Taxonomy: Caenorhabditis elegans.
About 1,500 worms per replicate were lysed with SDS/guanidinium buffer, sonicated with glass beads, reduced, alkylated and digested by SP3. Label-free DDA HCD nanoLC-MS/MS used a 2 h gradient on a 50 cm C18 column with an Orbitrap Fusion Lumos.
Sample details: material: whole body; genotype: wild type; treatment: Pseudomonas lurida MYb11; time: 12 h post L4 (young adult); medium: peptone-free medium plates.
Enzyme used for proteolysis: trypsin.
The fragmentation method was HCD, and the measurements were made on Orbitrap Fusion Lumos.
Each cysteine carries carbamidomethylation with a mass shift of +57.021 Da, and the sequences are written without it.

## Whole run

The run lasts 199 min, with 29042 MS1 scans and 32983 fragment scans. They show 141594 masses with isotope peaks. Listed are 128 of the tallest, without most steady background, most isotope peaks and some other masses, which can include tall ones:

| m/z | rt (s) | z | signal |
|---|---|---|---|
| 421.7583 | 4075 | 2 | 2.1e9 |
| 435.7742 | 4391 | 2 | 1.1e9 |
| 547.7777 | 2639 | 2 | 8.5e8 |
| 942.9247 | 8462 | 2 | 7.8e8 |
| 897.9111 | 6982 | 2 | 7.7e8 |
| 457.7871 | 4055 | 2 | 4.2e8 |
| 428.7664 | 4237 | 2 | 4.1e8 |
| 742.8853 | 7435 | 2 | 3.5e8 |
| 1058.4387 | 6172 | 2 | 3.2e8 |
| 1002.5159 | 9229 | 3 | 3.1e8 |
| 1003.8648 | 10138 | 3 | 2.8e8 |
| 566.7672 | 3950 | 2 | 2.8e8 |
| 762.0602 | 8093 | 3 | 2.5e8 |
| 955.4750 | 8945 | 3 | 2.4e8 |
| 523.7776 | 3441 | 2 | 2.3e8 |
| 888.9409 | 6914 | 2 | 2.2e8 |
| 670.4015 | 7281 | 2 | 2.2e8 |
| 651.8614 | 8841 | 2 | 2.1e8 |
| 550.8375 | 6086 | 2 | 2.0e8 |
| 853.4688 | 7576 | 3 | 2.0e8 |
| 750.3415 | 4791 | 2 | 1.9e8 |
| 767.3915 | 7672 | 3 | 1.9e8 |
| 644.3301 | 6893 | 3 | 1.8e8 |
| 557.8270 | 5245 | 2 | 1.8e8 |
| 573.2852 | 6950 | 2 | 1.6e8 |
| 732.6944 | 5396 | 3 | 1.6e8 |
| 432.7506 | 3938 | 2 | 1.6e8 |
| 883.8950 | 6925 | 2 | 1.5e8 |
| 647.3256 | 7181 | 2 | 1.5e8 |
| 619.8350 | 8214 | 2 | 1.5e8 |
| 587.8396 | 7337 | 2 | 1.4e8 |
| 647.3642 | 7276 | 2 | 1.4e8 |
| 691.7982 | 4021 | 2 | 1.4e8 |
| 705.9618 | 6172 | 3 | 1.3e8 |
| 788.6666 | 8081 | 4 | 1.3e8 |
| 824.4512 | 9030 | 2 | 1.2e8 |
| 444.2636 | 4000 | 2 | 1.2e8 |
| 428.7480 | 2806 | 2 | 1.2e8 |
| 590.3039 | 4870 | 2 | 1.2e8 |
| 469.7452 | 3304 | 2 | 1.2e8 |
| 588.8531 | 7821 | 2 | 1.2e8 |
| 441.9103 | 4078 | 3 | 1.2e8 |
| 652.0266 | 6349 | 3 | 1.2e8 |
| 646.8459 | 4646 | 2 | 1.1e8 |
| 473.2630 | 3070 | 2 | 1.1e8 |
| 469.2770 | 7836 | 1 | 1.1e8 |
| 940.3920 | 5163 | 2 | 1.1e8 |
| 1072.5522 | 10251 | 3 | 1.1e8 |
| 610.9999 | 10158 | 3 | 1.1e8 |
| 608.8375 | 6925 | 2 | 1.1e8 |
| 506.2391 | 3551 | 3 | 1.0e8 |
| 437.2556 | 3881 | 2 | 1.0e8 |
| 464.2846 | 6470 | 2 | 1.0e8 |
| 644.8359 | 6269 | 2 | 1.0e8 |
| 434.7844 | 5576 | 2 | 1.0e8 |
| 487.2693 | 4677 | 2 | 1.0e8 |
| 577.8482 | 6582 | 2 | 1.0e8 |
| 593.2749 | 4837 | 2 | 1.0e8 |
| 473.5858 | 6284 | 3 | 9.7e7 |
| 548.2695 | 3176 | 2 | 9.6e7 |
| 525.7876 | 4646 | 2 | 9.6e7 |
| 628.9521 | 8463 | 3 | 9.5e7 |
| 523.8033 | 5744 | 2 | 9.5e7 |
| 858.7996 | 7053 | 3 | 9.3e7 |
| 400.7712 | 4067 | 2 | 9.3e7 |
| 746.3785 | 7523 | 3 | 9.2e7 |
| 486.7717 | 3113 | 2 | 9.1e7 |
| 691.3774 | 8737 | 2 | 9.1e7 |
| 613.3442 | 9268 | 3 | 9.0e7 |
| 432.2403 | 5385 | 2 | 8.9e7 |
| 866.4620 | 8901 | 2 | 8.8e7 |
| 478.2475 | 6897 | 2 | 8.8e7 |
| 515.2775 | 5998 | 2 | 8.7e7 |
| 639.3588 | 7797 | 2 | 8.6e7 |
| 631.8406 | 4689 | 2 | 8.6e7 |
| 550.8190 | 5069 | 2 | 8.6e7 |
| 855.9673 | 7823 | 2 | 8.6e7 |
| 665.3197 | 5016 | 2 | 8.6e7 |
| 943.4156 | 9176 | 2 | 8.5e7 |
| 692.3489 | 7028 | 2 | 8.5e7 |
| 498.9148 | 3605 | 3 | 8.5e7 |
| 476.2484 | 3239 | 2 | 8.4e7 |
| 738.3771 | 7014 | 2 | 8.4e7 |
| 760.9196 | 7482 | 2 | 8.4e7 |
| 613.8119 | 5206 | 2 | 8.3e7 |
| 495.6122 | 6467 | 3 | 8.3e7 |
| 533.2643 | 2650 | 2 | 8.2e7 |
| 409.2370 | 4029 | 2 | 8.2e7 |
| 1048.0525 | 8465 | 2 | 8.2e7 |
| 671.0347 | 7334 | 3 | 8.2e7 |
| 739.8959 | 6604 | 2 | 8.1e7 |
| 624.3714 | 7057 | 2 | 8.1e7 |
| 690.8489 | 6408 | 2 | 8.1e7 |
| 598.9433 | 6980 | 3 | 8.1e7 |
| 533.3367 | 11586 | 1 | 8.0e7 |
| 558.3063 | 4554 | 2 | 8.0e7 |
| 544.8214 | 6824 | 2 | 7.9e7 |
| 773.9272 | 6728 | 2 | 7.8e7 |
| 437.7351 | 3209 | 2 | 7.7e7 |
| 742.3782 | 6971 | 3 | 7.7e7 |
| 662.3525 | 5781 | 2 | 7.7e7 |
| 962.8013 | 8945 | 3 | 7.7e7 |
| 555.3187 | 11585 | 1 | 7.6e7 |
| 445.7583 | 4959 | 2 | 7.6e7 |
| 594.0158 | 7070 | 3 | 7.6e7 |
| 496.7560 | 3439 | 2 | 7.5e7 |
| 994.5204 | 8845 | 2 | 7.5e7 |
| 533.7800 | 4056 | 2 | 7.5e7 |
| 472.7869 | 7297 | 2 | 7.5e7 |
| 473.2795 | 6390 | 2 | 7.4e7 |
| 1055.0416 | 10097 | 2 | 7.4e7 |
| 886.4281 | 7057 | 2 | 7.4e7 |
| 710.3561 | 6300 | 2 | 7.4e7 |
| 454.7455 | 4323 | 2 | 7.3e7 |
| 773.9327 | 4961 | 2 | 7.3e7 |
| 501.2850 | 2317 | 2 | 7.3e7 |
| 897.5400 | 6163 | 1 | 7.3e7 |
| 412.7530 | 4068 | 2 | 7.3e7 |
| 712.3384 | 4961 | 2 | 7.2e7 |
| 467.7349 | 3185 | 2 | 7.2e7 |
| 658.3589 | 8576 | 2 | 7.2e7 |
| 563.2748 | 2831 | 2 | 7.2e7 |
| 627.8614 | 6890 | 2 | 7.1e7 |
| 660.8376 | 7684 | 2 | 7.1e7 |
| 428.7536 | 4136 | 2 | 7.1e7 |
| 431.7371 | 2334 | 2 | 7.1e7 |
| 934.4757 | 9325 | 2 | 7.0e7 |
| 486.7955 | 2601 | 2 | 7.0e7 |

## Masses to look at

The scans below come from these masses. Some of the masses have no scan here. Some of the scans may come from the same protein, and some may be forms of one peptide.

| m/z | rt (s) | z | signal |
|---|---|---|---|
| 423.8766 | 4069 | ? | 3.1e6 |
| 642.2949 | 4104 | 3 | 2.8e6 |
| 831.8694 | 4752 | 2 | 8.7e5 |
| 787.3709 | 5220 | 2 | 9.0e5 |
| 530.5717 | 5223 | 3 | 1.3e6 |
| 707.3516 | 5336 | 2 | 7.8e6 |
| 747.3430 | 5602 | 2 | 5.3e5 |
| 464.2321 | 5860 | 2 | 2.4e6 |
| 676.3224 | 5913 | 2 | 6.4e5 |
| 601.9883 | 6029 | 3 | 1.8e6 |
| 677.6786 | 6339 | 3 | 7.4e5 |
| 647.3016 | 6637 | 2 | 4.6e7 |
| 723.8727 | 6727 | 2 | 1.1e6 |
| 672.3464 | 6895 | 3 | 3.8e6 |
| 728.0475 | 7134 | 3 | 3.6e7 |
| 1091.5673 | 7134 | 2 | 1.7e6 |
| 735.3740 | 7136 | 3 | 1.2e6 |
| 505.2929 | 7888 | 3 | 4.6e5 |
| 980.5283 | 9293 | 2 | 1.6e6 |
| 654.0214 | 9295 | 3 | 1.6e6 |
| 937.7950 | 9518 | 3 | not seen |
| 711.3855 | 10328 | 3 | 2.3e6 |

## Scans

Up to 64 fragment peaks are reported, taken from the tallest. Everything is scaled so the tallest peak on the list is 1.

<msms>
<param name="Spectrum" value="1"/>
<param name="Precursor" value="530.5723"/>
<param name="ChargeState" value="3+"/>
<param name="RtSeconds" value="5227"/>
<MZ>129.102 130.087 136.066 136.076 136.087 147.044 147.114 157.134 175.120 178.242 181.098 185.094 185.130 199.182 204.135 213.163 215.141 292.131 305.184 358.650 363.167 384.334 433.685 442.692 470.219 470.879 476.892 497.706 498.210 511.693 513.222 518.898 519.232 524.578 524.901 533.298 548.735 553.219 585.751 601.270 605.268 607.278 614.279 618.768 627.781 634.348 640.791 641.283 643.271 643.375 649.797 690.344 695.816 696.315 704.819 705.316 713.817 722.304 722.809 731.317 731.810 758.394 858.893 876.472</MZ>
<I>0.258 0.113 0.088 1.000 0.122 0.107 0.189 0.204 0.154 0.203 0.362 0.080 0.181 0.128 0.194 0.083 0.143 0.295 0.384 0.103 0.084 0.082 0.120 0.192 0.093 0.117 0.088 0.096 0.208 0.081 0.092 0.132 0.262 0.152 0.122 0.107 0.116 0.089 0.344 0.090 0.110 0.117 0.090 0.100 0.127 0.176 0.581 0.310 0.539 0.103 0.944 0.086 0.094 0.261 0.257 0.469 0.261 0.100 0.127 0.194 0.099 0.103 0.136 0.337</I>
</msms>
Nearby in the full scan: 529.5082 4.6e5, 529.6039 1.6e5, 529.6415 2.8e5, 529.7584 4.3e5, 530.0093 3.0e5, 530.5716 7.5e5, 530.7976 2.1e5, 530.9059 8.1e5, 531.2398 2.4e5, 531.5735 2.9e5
Best candidate: YQALTEPSELDTGK and a calcium ion in place of two protons (+37.947 Da), position not fixed by the fragments, 90%
Identified fragments:
- 147.114: y1+ +K
- 204.135: y2+ +G
- 305.184: y3+ +T
- 533.298: y5+ +LD
- 442.692: y8++ +PSE[+37.9469]
- 614.279: y11++ +LTE
- 649.797: y12++ +A
- 713.817: y13++ +Q
- 292.131: b2+ +YQ
- 363.167: b3+ +A
- 129.102: y1-H2O+
- 130.087: y1-NH3+
- 433.685: y8-H2O++
- 498.210: y9-H2O++
- 548.735: y10-H2O++
- 605.268: y11-H2O++
- 640.791: y12-H2O++
- 641.283: y12-NH3++
- 704.819: y13-H2O++
- 705.316: y13-NH3++
- 524.578: parent-H2O+++
- 524.901: parent-NH3+++
- 157.134: AL-CO internal
- 185.094: PS internal
- 185.130: AL internal
- 215.141: LT internal
- 136.076: imm(Y)

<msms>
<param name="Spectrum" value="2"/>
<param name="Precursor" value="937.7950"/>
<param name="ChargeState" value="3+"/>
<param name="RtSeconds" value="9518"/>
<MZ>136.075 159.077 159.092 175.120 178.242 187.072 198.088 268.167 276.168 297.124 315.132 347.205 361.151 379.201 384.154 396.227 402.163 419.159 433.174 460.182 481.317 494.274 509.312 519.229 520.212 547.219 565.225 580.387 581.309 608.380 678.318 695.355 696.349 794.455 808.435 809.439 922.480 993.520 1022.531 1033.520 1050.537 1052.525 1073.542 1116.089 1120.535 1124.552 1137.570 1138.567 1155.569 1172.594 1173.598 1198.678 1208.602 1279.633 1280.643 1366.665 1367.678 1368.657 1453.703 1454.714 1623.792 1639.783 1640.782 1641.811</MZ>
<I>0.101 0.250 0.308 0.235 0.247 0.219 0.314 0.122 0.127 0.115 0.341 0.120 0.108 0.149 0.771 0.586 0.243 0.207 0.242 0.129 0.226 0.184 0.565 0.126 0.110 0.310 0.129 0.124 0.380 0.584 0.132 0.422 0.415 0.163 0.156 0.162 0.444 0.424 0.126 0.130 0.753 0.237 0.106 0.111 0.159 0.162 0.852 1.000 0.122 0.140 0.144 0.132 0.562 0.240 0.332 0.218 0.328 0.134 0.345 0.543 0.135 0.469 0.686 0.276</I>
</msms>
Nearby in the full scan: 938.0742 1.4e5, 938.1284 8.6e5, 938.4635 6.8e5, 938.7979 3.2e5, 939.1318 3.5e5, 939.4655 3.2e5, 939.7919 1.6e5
Best candidate: DAQSYPGLQLVWSSAASGANLNSFATR, 99%
Identified fragments:
- 175.120: y1+ +R
- 276.168: y2+ +T
- 347.205: y3+ +A
- 494.274: y4+ +F
- 581.309: y5+ +S
- 695.355: y6+ +N
- 808.435: y7+ +L
- 922.480: y8+ +N
- 993.520: y9+ +A
- 1050.537: y10+ +G
- 1137.570: y11+ +S
- 1208.602: y12+ +A
- 1279.633: y13+ +A
- 1366.665: y14+ +S
- 1453.703: y15+ +S
- 1639.783: y16+ +W
- 187.072: b2+ +DA
- 315.132: b3+ +Q
- 402.163: b4+ +S
- 565.225: b5+ +Y
- 1073.542: b10+
- 1172.594: b11+ +V
- 678.318: y6-NH3+
- 1033.520: y10-NH3+
- 1120.535: y11-NH3+
- 297.124: b3-H2O+
- 384.154: b4-H2O+
- 547.219: b5-H2O+
- 1155.569: b11-NH3+
- 159.077: a2+
- 268.167: PGL internal
- 361.151: WSS internal
- 396.227: PGLQ internal
- 509.312: PGLQL internal
- 608.380: PGLQLV internal
- 136.075: imm(Y)
- 159.092: imm(W)
- 809.439: y7+ 13C
- 1138.567: y11+ 13C
- 1173.598: b11+ 13C
- 1280.643: y13+ 13C
- 1367.678: y14+ 13C
- 1454.714: y15+ 13C
- 1640.782: y16+ 13C

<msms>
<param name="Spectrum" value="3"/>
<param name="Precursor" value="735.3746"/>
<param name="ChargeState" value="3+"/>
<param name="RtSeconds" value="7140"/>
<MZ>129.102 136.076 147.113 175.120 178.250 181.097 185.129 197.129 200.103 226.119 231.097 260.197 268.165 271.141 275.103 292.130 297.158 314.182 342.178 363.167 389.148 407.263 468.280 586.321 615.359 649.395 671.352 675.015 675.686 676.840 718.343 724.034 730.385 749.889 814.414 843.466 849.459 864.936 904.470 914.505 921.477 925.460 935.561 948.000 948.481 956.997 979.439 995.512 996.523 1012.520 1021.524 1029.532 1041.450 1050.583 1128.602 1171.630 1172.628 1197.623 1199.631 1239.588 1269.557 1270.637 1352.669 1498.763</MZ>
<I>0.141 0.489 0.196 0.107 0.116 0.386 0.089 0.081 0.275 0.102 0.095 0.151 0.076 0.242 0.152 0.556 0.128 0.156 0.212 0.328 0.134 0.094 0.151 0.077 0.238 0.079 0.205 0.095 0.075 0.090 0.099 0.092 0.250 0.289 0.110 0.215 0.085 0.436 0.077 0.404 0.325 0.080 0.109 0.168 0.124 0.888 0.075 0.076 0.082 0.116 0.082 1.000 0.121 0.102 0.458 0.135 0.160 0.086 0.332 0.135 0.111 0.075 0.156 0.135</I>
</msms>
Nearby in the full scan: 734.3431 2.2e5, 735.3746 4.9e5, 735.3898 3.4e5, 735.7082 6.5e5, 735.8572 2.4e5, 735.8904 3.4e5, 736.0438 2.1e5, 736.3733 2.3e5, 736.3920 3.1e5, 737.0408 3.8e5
Against scan 1, the neutral mass is about 614.41 Da heavier. The peaks in common include that scan's b2+, b3+ and y1+. Moved by the same mass, divided by the ion's charge: that scan's y8++ to 749.889 (y13++ here), y11++ to 921.477 (y16++ here), y12++ to 956.997 (y17++ here).
Best candidate: YQALTEPSELDTGKELFIK and a sodium ion in place of a proton (+21.982 Da), position not fixed by the fragments, 90%
Identified fragments:
- 147.113: y1+ +K
- 260.197: y2+ +I
- 407.263: y3+ +F
- 649.395: y5+ +EL
- 935.561: y8+ +TGK
- 468.280: y8++
- 1050.583: y9+ +D
- 1498.763: y13+
- 749.889: y13++
- 814.414: y14++ +E
- 864.936: y15++ +T
- 921.477: y16++ +L
- 956.997: y17++ +A
- 292.130: b2+ +YQ
- 363.167: b3+ +A
- 1041.450: b9+
- 1269.557: b11+ +LD
- 129.102: y1-H2O+
- 948.000: y17-H2O++
- 948.481: y17-NH3++
- 1012.520: y18-NH3++
- 275.103: b2-NH3+
- 185.129: AL internal
- 200.103: QA internal
- 231.097: TE internal
- 136.076: imm(Y)

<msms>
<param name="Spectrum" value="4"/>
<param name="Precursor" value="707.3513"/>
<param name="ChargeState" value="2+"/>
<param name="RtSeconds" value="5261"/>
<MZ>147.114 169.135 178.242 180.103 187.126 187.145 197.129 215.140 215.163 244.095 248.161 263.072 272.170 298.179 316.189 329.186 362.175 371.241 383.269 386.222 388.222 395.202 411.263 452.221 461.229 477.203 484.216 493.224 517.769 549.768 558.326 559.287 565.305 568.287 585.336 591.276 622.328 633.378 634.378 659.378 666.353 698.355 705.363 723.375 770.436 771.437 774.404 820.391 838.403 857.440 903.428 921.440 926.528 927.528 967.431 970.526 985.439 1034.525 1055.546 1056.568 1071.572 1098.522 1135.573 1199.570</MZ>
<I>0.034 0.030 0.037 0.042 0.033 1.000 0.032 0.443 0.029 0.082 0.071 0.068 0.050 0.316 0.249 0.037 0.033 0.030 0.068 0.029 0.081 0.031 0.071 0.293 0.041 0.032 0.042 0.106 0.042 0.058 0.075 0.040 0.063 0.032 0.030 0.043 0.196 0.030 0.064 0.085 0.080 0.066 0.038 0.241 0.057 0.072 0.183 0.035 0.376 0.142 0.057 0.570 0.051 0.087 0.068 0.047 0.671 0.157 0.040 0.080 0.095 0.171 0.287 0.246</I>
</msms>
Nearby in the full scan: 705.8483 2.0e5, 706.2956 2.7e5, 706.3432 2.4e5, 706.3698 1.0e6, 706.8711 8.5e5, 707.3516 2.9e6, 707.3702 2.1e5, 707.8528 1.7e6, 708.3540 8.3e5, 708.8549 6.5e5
Best candidate: TLTIM[+15.9949]DTGIGM[+15.9949]TK, 99%
Identified fragments:
- 147.114: y1+ +K
- 248.161: y2+ +T
- 395.202: y3+ +M[+15.9949]
- 452.221: y4+ +G
- 565.305: y5+ +I
- 622.328: y6+ +G
- 723.375: y7+ +T
- 838.403: y8+ +D
- 985.439: y9+ +M[+15.9949]
- 493.224: y9++
- 1098.522: y10+ +I
- 549.768: y10++
- 1199.570: y11+ +T
- 215.140: b2+ +TL
- 316.189: b3+ +T
- 388.222: y4-CH4SO+
- 558.326: y6-CH4SO+
- 659.378: y7-CH4SO+
- 705.363: y7-H2O+
- 774.404: y8-CH4SO+
- 820.391: y8-H2O+
- 921.440: y9-CH4SO+
- 967.431: y9-H2O+
- 484.216: y9-H2O++
- 1034.525: y10-CH4SO+
- 517.769: y10-CH4SO++
- 1135.573: y11-CH4SO+
- 197.129: b2-H2O+
- 298.179: b3-H2O+
- 411.263: b4-H2O+
- 187.145: a2+
- 698.355: parent-H2O++
- 263.072: M[+15.9949]D internal
- 329.186: TGIG internal
- 362.175: TIM[+15.9949] internal
- 477.203: TIM[+15.9949]D internal

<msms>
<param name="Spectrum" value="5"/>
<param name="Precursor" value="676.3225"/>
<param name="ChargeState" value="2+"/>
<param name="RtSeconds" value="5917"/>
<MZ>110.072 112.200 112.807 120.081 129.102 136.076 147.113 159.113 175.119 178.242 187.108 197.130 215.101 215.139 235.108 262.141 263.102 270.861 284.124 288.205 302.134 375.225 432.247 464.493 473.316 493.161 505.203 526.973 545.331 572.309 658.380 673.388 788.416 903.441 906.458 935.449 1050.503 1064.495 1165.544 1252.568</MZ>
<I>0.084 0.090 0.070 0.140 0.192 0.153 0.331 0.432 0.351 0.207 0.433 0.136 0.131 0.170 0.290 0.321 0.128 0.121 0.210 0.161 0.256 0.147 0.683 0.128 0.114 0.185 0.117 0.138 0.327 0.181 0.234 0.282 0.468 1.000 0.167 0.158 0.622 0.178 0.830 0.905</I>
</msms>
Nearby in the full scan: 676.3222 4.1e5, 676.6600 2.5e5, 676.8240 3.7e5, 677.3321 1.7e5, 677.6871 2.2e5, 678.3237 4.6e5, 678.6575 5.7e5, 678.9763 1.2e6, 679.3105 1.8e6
Best candidate: VSDFDDQIGLDK, 99%
Identified fragments:
- 147.113: y1+ +K
- 262.141: y2+ +D
- 375.225: y3+ +L
- 432.247: y4+ +G
- 545.331: y5+ +I
- 673.388: y6+ +Q
- 788.416: y7+ +D
- 903.441: y8+ +D
- 1050.503: y9+ +F
- 1165.544: y10+ +D
- 1252.568: y11+ +S
- 187.108: b2+ +VS
- 302.134: b3+ +D
- 129.102: y1-H2O+
- 284.124: b3-H2O+
- 159.113: a2+
- 235.108: DF-CO internal
- 263.102: DF internal
- 120.081: imm(F)

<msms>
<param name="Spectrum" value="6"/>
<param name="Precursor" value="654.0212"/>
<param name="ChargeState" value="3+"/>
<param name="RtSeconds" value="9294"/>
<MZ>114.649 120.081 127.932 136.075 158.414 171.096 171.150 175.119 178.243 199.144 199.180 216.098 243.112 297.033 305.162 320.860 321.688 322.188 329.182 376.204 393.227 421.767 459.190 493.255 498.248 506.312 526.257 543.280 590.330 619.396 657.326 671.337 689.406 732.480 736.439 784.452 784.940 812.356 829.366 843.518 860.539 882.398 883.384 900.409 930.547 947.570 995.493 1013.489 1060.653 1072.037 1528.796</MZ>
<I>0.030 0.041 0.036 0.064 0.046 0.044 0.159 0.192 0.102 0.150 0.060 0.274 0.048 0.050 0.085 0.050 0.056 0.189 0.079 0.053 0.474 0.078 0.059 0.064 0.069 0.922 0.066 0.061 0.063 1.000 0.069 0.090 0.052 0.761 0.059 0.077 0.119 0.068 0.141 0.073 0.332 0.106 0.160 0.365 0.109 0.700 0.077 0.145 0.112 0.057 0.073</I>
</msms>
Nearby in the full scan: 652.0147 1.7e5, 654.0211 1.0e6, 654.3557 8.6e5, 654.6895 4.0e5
Best candidate: VVSQENN[+0.9840]GAISQLILAFR, 85% or VVSQEN[+0.9840]NGAISQLILAFR, 5%
Localization is not certain.
Identified fragments, assuming the first:
- 175.119: y1+ +R
- 322.188: y2+ +F
- 393.227: y3+ +A
- 506.312: y4+ +L
- 619.396: y5+ +I
- 732.480: y6+ +L
- 860.539: y7+ +Q
- 947.570: y8+ +S
- 1060.653: y9+ +I
- 199.144: b2+ +VV
- 543.280: b5+ +SQE
- 657.326: b6+ +N
- 829.366: b8+ +N[+0.9840]G
- 900.409: b9+ +A
- 1013.489: b10+ +I
- 305.162: y2-NH3+
- 376.204: y3-NH3+
- 843.518: y7-NH3+
- 930.547: y8-NH3+
- 526.257: b5-NH3+
- 882.398: b9-H2O+
- 883.384: b9-NH3+
- 995.493: b10-H2O+
- 171.150: a2+
- 216.098: SQ internal
- 329.182: ISQ internal
- 120.081: imm(F)

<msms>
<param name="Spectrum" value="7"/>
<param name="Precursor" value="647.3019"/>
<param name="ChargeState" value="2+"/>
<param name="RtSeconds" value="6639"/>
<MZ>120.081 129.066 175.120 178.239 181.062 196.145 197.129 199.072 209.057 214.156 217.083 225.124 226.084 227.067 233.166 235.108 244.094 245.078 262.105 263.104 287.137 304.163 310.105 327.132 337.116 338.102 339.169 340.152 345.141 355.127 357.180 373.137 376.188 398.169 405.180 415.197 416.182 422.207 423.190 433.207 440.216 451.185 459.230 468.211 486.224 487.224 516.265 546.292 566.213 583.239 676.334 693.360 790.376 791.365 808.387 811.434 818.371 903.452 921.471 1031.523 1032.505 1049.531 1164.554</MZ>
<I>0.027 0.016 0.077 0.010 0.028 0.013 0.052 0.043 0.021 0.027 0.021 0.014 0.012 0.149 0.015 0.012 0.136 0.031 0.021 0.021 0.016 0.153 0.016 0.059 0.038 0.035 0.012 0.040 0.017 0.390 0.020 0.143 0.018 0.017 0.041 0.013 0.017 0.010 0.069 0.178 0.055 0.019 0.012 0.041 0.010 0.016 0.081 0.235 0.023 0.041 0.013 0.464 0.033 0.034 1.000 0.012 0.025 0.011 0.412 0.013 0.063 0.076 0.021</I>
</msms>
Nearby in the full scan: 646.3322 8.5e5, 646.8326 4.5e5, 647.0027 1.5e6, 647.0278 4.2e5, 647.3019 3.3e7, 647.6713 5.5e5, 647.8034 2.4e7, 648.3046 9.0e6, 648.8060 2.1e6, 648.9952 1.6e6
Best candidate: EDQIDFLEER, 99%
Identified fragments:
- 175.120: y1+ +R
- 304.163: y2+ +E
- 433.207: y3+ +E
- 546.292: y4+ +L
- 693.360: y5+ +F
- 808.387: y6+ +D
- 921.471: y7+ +I
- 1049.531: y8+ +Q
- 1164.554: y9+ +D
- 245.078: b2+ +ED
- 373.137: b3+ +Q
- 486.224: b4+ +I
- 287.137: y2-NH3+
- 415.197: y3-H2O+
- 416.182: y3-NH3+
- 676.334: y5-NH3+
- 790.376: y6-H2O+
- 791.365: y6-NH3+
- 1031.523: y8-H2O+
- 1032.505: y8-NH3+
- 516.265: y8-H2O++
- 227.067: b2-H2O+
- 355.127: b3-H2O+
- 468.211: b4-H2O+
- 583.239: b5-H2O+
- 217.083: a2+
- 345.141: a3+
- 235.108: DF-CO internal
- 244.094: DQ internal
- 263.104: DF internal
- 357.180: DQI internal
- 376.188: IDF internal
- 120.081: imm(F)

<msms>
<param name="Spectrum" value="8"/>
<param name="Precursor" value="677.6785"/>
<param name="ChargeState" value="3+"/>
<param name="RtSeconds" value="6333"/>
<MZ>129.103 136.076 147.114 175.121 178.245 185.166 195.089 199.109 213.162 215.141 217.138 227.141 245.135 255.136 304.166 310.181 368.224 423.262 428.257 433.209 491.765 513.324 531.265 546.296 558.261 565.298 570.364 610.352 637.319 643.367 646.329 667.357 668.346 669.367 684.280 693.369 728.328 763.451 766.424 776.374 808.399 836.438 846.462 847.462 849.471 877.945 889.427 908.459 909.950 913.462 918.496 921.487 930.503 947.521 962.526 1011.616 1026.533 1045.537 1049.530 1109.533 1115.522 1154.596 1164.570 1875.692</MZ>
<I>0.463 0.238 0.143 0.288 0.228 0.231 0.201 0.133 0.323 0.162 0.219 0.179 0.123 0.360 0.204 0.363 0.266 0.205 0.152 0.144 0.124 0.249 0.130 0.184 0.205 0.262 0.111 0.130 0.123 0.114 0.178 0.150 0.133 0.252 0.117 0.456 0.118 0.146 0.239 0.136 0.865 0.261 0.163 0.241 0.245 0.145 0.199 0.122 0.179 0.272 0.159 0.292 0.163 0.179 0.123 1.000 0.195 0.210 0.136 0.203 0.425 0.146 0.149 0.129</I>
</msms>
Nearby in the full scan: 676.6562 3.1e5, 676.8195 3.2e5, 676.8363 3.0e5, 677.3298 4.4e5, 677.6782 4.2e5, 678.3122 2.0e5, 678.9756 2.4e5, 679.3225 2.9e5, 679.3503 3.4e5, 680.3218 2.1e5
Relative to scan 7, this peptide measures about 737.42 Da heavier. Shared peaks include that scan's y2+, y3+, y4+, y5+, y6+, y7+, y8+ and y9+.
Best candidate: IVM[+15.9949]HIKEDQIDFLEER, 99%
Identified fragments:
- 175.121: y1+ +R
- 304.166: y2+ +E
- 433.209: y3+ +E
- 546.296: y4+ +L
- 693.369: y5+ +F
- 808.399: y6+ +D
- 921.487: y7+ +I
- 1049.530: y8+ +Q
- 1164.570: y9+ +D
- 836.438: y13++
- 909.950: y14++ +M[+15.9949]
- 213.162: b2+ +IV
- 610.352: b5+ +M[+15.9949]HI
- 491.765: b8++ +KED
- 877.945: y14-CH4SO++
- 849.471: b7-H2O+
- 185.166: a2+

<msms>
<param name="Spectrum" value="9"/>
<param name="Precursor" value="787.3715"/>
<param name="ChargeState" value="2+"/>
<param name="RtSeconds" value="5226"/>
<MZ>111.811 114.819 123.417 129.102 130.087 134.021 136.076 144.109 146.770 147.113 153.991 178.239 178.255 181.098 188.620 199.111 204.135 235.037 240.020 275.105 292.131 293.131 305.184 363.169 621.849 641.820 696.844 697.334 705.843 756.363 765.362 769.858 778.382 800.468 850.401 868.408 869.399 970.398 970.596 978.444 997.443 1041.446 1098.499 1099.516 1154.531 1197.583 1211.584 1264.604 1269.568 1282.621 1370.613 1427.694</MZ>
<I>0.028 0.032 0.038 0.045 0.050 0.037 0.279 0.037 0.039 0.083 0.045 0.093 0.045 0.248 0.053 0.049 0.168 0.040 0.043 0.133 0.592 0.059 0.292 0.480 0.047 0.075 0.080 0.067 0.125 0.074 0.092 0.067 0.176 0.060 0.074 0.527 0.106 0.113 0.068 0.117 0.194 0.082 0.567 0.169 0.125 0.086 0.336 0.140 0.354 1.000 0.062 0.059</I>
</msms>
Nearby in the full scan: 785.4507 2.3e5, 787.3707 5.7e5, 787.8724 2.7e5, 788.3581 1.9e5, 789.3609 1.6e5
Relative to scan 3, this peptide measures about 630.37 Da lighter. Shared peaks include that scan's b2+, b3+, b9+, b11+ and y1+. Shifted by that mass, divided by the ion's charge: scan 3's y8+ to 305.184 (y3+ here), y13+ to 868.408 (y8+ here), y17++ to 641.820 (y12++ here).
Best candidate: YQALTEPSELDTGK, carrying a sodium ion in place of a proton (+21.982 Da) at an undetermined site, 90%
Identified fragments:
- 147.113: y1+ +K
- 204.135: y2+ +G
- 305.184: y3+ +T
- 868.408: y8+
- 997.443: y9+ +E
- 1098.499: y10+ +T
- 1211.584: y11+ +L
- 1282.621: y12+ +A
- 641.820: y12++
- 705.843: y13++ +Q
- 292.131: b2+ +YQ
- 363.169: b3+ +A
- 1041.446: b9+
- 1154.531: b10+ +L
- 1269.568: b11+ +D
- 1370.613: b12+ +T
- 129.102: y1-H2O+
- 130.087: y1-NH3+
- 850.401: y8-H2O+
- 1264.604: y12-H2O+
- 696.844: y13-H2O++
- 697.334: y13-NH3++
- 275.105: b2-NH3+
- 136.076: imm(Y)

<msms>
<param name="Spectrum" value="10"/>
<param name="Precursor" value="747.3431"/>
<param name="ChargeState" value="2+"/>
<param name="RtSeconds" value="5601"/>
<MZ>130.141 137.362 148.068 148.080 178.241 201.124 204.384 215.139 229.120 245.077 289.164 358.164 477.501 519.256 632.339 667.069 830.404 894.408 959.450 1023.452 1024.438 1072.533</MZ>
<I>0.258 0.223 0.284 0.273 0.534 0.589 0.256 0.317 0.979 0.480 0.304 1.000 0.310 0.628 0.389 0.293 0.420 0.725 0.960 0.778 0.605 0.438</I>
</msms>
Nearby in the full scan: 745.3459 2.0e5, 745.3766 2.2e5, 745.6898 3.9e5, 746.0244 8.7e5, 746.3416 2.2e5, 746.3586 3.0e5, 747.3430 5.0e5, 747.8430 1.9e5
Best candidate: IDELEDM[+15.9949]LTENR, 99%
Identified fragments:
- 289.164: y2+ +NR
- 519.256: y4+ +TE
- 632.339: y5+ +L
- 894.408: y7+ +DM[+15.9949]
- 1023.452: y8+ +E
- 229.120: b2+ +ID
- 358.164: b3+ +E
- 830.404: y7-CH4SO+
- 959.450: y8-CH4SO+
- 1072.533: y9-CH4SO+
- 201.124: a2+
- 215.139: LT internal
- 245.077: DE internal

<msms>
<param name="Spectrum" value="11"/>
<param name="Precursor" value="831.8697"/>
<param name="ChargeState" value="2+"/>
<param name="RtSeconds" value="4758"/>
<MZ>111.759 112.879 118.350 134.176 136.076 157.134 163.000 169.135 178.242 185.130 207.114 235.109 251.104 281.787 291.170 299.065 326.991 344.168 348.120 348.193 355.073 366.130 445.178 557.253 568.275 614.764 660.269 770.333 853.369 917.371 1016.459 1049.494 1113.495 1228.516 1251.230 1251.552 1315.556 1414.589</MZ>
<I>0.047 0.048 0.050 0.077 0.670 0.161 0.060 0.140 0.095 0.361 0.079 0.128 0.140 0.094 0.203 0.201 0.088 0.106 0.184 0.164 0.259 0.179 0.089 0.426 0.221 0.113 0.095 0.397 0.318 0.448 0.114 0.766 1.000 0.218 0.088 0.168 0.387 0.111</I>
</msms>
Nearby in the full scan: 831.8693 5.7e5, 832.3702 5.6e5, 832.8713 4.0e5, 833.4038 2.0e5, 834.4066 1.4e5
Best candidate: LAYSDPVM[+15.9949]SDNYSGK, 99%
Identified fragments:
- 291.170: y3+ +SGK
- 568.275: y5+ +NY
- 770.333: y7+ +SD
- 917.371: y8+ +M[+15.9949]
- 1113.495: y10+ +PV
- 557.253: y10++
- 1228.516: y11+ +D
- 614.764: y11++
- 1315.556: y12+ +S
- 185.130: b2+ +LA
- 348.193: b3+ +Y
- 853.369: y8-CH4SO+
- 1049.494: y10-CH4SO+
- 1251.552: y12-CH4SO+
- 157.134: a2+
- 207.114: AY-CO internal
- 235.109: AY internal
- 251.104: YS internal
- 344.168: PVM[+15.9949] internal
- 348.120: YSD-H2O internal
- 366.130: YSD internal
- 660.269: PVM[+15.9949]SDN internal
- 136.076: imm(Y)

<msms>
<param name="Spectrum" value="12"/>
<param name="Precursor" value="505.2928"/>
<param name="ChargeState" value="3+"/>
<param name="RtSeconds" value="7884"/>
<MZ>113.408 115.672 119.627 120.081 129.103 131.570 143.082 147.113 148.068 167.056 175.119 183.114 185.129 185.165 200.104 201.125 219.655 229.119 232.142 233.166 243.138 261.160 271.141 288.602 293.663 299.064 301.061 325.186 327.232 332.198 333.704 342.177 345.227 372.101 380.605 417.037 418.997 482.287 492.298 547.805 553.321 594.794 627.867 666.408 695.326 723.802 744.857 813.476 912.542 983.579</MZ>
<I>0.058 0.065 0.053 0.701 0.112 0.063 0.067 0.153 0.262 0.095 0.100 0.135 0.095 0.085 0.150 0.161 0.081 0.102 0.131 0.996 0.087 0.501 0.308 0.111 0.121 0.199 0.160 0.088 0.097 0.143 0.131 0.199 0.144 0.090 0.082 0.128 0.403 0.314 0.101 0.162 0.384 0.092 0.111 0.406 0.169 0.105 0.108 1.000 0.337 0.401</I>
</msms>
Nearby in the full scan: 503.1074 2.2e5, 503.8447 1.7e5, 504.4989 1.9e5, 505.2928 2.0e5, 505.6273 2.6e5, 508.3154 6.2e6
Best candidate: FLAAQAVFLAHIGR, 99%
Identified fragments:
- 175.119: y1+ +R
- 232.142: y2+ +G
- 345.227: y3+ +I
- 482.287: y4+ +H
- 553.321: y5+ +A
- 666.408: y6+ +L
- 333.704: y6++
- 813.476: y7+ +F
- 912.542: y8+ +V
- 983.579: y9+ +A
- 492.298: y9++
- 261.160: b2+ +FL
- 332.198: b3+ +A
- 547.805: y10-NH3++
- 233.166: a2+
- 143.082: AA internal
- 185.129: LA internal
- 200.104: AQ internal
- 271.141: AAQ internal
- 342.177: AAQA internal
- 120.081: imm(F)

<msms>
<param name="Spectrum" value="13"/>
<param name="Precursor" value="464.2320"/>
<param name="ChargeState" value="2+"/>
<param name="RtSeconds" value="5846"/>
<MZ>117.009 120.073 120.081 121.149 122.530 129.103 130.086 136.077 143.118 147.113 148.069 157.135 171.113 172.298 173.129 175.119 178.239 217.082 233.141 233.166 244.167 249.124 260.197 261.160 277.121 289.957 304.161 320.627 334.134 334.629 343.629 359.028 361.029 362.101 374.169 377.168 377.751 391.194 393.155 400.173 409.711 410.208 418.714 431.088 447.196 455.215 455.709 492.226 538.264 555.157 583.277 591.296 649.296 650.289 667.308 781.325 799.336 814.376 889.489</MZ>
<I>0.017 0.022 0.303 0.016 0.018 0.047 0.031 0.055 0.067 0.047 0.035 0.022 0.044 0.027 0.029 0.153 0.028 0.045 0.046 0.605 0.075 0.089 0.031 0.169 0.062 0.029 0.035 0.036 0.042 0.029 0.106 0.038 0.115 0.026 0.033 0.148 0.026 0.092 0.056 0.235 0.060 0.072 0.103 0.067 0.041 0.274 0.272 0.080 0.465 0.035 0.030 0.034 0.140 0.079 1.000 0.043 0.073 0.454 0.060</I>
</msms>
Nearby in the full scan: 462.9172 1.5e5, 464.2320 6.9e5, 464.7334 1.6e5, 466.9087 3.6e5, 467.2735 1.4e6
Best candidate: LFEFSER, 99%
Identified fragments:
- 175.119: y1+ +R
- 304.161: y2+ +E
- 391.194: y3+ +S
- 538.264: y4+ +F
- 667.308: y5+ +E
- 814.376: y6+ +F
- 261.160: b2+ +LF
- 374.169: y3-NH3+
- 649.296: y5-H2O+
- 233.166: a2+
- 217.082: SE internal
- 249.124: FE-CO internal
- 277.121: FE internal
- 120.081: imm(F)

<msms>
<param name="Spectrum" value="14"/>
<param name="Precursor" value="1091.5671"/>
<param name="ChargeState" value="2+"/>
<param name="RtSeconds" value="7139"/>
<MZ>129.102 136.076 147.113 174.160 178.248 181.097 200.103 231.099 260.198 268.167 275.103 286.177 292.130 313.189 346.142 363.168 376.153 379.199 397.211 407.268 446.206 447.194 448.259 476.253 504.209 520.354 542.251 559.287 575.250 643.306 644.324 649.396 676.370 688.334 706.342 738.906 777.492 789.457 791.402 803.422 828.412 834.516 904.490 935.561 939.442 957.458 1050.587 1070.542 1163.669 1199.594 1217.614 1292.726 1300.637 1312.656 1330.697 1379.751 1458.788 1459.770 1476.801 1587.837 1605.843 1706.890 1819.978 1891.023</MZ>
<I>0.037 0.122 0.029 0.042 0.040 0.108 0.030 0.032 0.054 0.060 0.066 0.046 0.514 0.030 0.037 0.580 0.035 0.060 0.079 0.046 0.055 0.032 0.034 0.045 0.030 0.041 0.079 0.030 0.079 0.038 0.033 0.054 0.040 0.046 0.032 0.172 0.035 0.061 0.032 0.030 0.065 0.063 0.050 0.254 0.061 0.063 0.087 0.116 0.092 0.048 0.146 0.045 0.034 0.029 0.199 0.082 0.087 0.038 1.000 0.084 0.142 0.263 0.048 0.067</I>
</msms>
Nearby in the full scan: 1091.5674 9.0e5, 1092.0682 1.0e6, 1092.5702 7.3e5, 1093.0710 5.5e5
Against scan 3, the neutral mass is about 21.98 Da lighter. Shared peaks include that scan's b2+, b3+, y1+, y2+, y3+, y5+, y8+ and y9+. Moved by the same mass, divided by the ion's charge: that scan's y13+ to 1476.801, y13++ to 738.906, y14++ to 803.422.
Best candidate: YQALTEPSELDTGKELFIK, 99%
Identified fragments:
- 147.113: y1+ +K
- 260.198: y2+ +I
- 407.268: y3+ +F
- 520.354: y4+ +L
- 649.396: y5+ +E
- 777.492: y6+ +K
- 834.516: y7+ +G
- 935.561: y8+ +T
- 1050.587: y9+ +D
- 1163.669: y10+ +L
- 1292.726: y11+ +E
- 1379.751: y12+ +S
- 1476.801: y13+ +P
- 738.906: y13++
- 1605.843: y14+ +E
- 803.422: y14++
- 1706.890: y15+ +T
- 1819.978: y16+ +L
- 1891.023: y17+ +A
- 292.130: b2+ +YQ
- 363.168: b3+ +A
- 476.253: b4+ +L
- 706.342: b6+ +TE
- 129.102: y1-H2O+
- 1458.788: y13-H2O+
- 1459.770: y13-NH3+
- 1587.837: y14-H2O+
- 275.103: b2-NH3+
- 346.142: b3-NH3+
- 559.287: b5-H2O+
- 688.334: b6-H2O+
- 448.259: a4+
- 200.103: QA internal
- 231.099: TE internal
- 268.167: ALT-H2O internal
- 286.177: ALT internal
- 313.189: QAL internal
- 542.251: PSELD internal
- 136.076: imm(Y)

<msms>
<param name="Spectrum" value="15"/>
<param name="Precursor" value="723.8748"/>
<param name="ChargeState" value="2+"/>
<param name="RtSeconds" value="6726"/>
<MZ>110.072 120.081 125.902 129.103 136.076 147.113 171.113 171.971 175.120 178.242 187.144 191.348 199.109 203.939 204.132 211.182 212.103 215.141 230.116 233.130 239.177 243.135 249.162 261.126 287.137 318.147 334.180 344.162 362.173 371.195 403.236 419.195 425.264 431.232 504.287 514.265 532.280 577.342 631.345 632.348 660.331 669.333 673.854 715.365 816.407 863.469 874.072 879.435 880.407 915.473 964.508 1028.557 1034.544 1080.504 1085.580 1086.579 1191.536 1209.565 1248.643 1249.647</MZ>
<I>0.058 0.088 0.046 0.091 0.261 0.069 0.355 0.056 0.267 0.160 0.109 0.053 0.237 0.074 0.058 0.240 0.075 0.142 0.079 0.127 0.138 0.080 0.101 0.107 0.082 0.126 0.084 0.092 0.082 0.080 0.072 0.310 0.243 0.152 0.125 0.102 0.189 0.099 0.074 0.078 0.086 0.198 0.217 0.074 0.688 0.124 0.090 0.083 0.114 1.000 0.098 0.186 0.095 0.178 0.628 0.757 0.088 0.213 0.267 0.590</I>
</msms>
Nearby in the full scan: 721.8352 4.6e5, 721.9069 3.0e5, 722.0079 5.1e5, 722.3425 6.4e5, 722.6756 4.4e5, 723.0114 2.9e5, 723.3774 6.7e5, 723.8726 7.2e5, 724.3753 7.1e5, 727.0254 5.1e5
Best candidate: TPYGIVFEDIHR, 99%
Identified fragments:
- 175.120: y1+ +R
- 425.264: y3+ +IH
- 669.333: y5+ +ED
- 816.407: y6+ +F
- 915.473: y7+ +V
- 1028.557: y8+ +I
- 1085.580: y9+ +G
- 1248.643: y10+ +Y
- 199.109: b2+ +TP
- 362.173: b3+ +Y
- 419.195: b4+ +G
- 532.280: b5+ +I
- 631.345: b6+ +V
- 344.162: b3-H2O+
- 514.265: b5-H2O+
- 171.113: a2+
- 334.180: a3+
- 504.287: a5+
- 715.365: parent-NH3++
- 233.130: PY-CO internal
- 261.126: PY internal
- 318.147: PYG internal
- 431.232: PYGI internal
- 110.072: imm(H)
- 120.081: imm(F)
- 136.076: imm(Y)
- 1086.579: y9+ 13C

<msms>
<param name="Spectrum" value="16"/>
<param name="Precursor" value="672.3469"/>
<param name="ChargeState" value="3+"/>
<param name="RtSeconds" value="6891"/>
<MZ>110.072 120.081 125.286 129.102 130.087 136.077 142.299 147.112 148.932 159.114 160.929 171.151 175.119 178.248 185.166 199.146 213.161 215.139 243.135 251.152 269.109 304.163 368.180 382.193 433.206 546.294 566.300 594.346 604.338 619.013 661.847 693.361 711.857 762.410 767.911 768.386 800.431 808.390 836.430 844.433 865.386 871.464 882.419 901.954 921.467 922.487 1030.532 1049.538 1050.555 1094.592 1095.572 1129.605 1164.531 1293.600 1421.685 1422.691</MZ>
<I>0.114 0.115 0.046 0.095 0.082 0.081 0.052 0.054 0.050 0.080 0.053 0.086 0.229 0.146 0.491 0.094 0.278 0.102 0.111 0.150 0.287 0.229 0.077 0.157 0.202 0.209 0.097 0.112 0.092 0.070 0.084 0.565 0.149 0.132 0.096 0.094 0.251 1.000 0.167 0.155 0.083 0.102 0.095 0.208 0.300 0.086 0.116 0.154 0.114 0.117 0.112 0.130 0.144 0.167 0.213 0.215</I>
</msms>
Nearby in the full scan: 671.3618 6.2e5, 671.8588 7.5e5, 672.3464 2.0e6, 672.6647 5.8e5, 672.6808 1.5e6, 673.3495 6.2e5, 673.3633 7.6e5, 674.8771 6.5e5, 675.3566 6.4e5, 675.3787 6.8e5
Compared with scan 8, this peptide measures about 15.99 Da lighter. Recurring here: that scan's y2+, y3+, y4+, y5+, y6+, y7+, y8+ and y13++. Shifted by that mass, divided by the ion's charge: scan 8's b5+ to 594.346, y14++ to 901.954.
Best candidate: IVMHIKEDQIDFLEER, 99%
Identified fragments:
- 175.119: y1+ +R
- 304.163: y2+ +E
- 433.206: y3+ +E
- 546.294: y4+ +L
- 693.361: y5+ +F
- 808.390: y6+ +D
- 921.467: y7+ +I
- 1049.538: y8+ +Q
- 1293.600: y10+ +ED
- 1421.685: y11+ +K
- 767.911: y12++ +I
- 836.430: y13++ +H
- 901.954: y14++ +M
- 213.161: b2+ +IV
- 594.346: b5+ +MHI
- 1094.592: b9+
- 604.338: b10++ +I
- 661.847: b11++ +D
- 185.166: a2+
- 215.139: LE-CO internal
- 243.135: LE internal
- 251.152: HI internal
- 269.109: MH internal
- 368.180: VMH internal
- 382.193: MHI internal
- 110.072: imm(H)
- 120.081: imm(F)
- 1422.691: y11+ 13C

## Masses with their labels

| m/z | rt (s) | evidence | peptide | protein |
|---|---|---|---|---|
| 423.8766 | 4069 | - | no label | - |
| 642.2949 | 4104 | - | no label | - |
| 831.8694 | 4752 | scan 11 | LAYSDPVM[+15.9949]SDNYSGK | gas-1 |
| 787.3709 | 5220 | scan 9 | YQALTEPSELDTGK and a sodium ion in place of a proton (+21.982 Da), position not fixed by the fragments | hsp-90 |
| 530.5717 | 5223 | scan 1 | YQALTEPSELDTGK + a calcium ion in place of two protons (+37.947 Da) (site open) | hsp-90 |
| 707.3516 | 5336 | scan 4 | TLTIM[+15.9949]DTGIGM[+15.9949]TK | hsp-90 |
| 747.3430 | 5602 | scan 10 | IDELEDM[+15.9949]LTENR | gas-1 |
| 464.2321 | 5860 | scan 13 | LFEFSER | gas-1 |
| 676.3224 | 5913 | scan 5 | VSDFDDQIGLDK | a variant or close relative of gas-1 |
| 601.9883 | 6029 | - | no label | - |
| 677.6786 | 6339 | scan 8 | IVM[+15.9949]HIKEDQIDFLEER | hsp-90 |
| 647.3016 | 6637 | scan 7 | EDQIDFLEER | hsp-90 |
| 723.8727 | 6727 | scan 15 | TPYGIVFEDIHR | ucr-2.3 |
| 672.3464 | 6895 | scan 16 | IVMHIKEDQIDFLEER | hsp-90 |
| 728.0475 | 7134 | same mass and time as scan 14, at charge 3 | YQALTEPSELDTGKELFIK | hsp-90 |
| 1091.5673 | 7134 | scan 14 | YQALTEPSELDTGKELFIK | hsp-90 |
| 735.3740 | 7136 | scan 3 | YQALTEPSELDTGKELFIK with a sodium ion in place of a proton (+21.982 Da); the site is not settled | hsp-90 |
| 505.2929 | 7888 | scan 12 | FLAAQAVFLAHIGR | ucr-2.3 |
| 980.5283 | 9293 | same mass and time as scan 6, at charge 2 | VVSQENN[+0.9840]GAISQLILAFR (site uncertain) | ucr-2.3 |
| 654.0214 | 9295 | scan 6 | VVSQENN[+0.9840]GAISQLILAFR (site uncertain) | ucr-2.3 |
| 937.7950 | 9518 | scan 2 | DAQSYPGLQLVWSSAASGANLNSFATR | ucr-2.3 |
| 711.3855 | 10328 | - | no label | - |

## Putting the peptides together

- Scans 1, 3, 4, 7, 8, 9, 14 and 16: 5 peptides of Heat shock protein 90 (hsp-90, Q18688). These scans cover residues 49-67, 76-88 and 174-189 of its 702 residues.
- Scans 2, 6, 12 and 15: 4 peptides of Peptidase M16 N-terminal domain-containing protein (ucr-2.3, Q9TZ33). These scans cover residues 32-49, 73-99, 149-160 and 265-278 of its 427 residues.
- Scans 5, 10, 11 and 13: 4 peptides of Probable NADH dehydrogenase [ubiquinone] iron-sulfur protein 2, mitochondrial (gas-1, Q93873) or of its close relatives.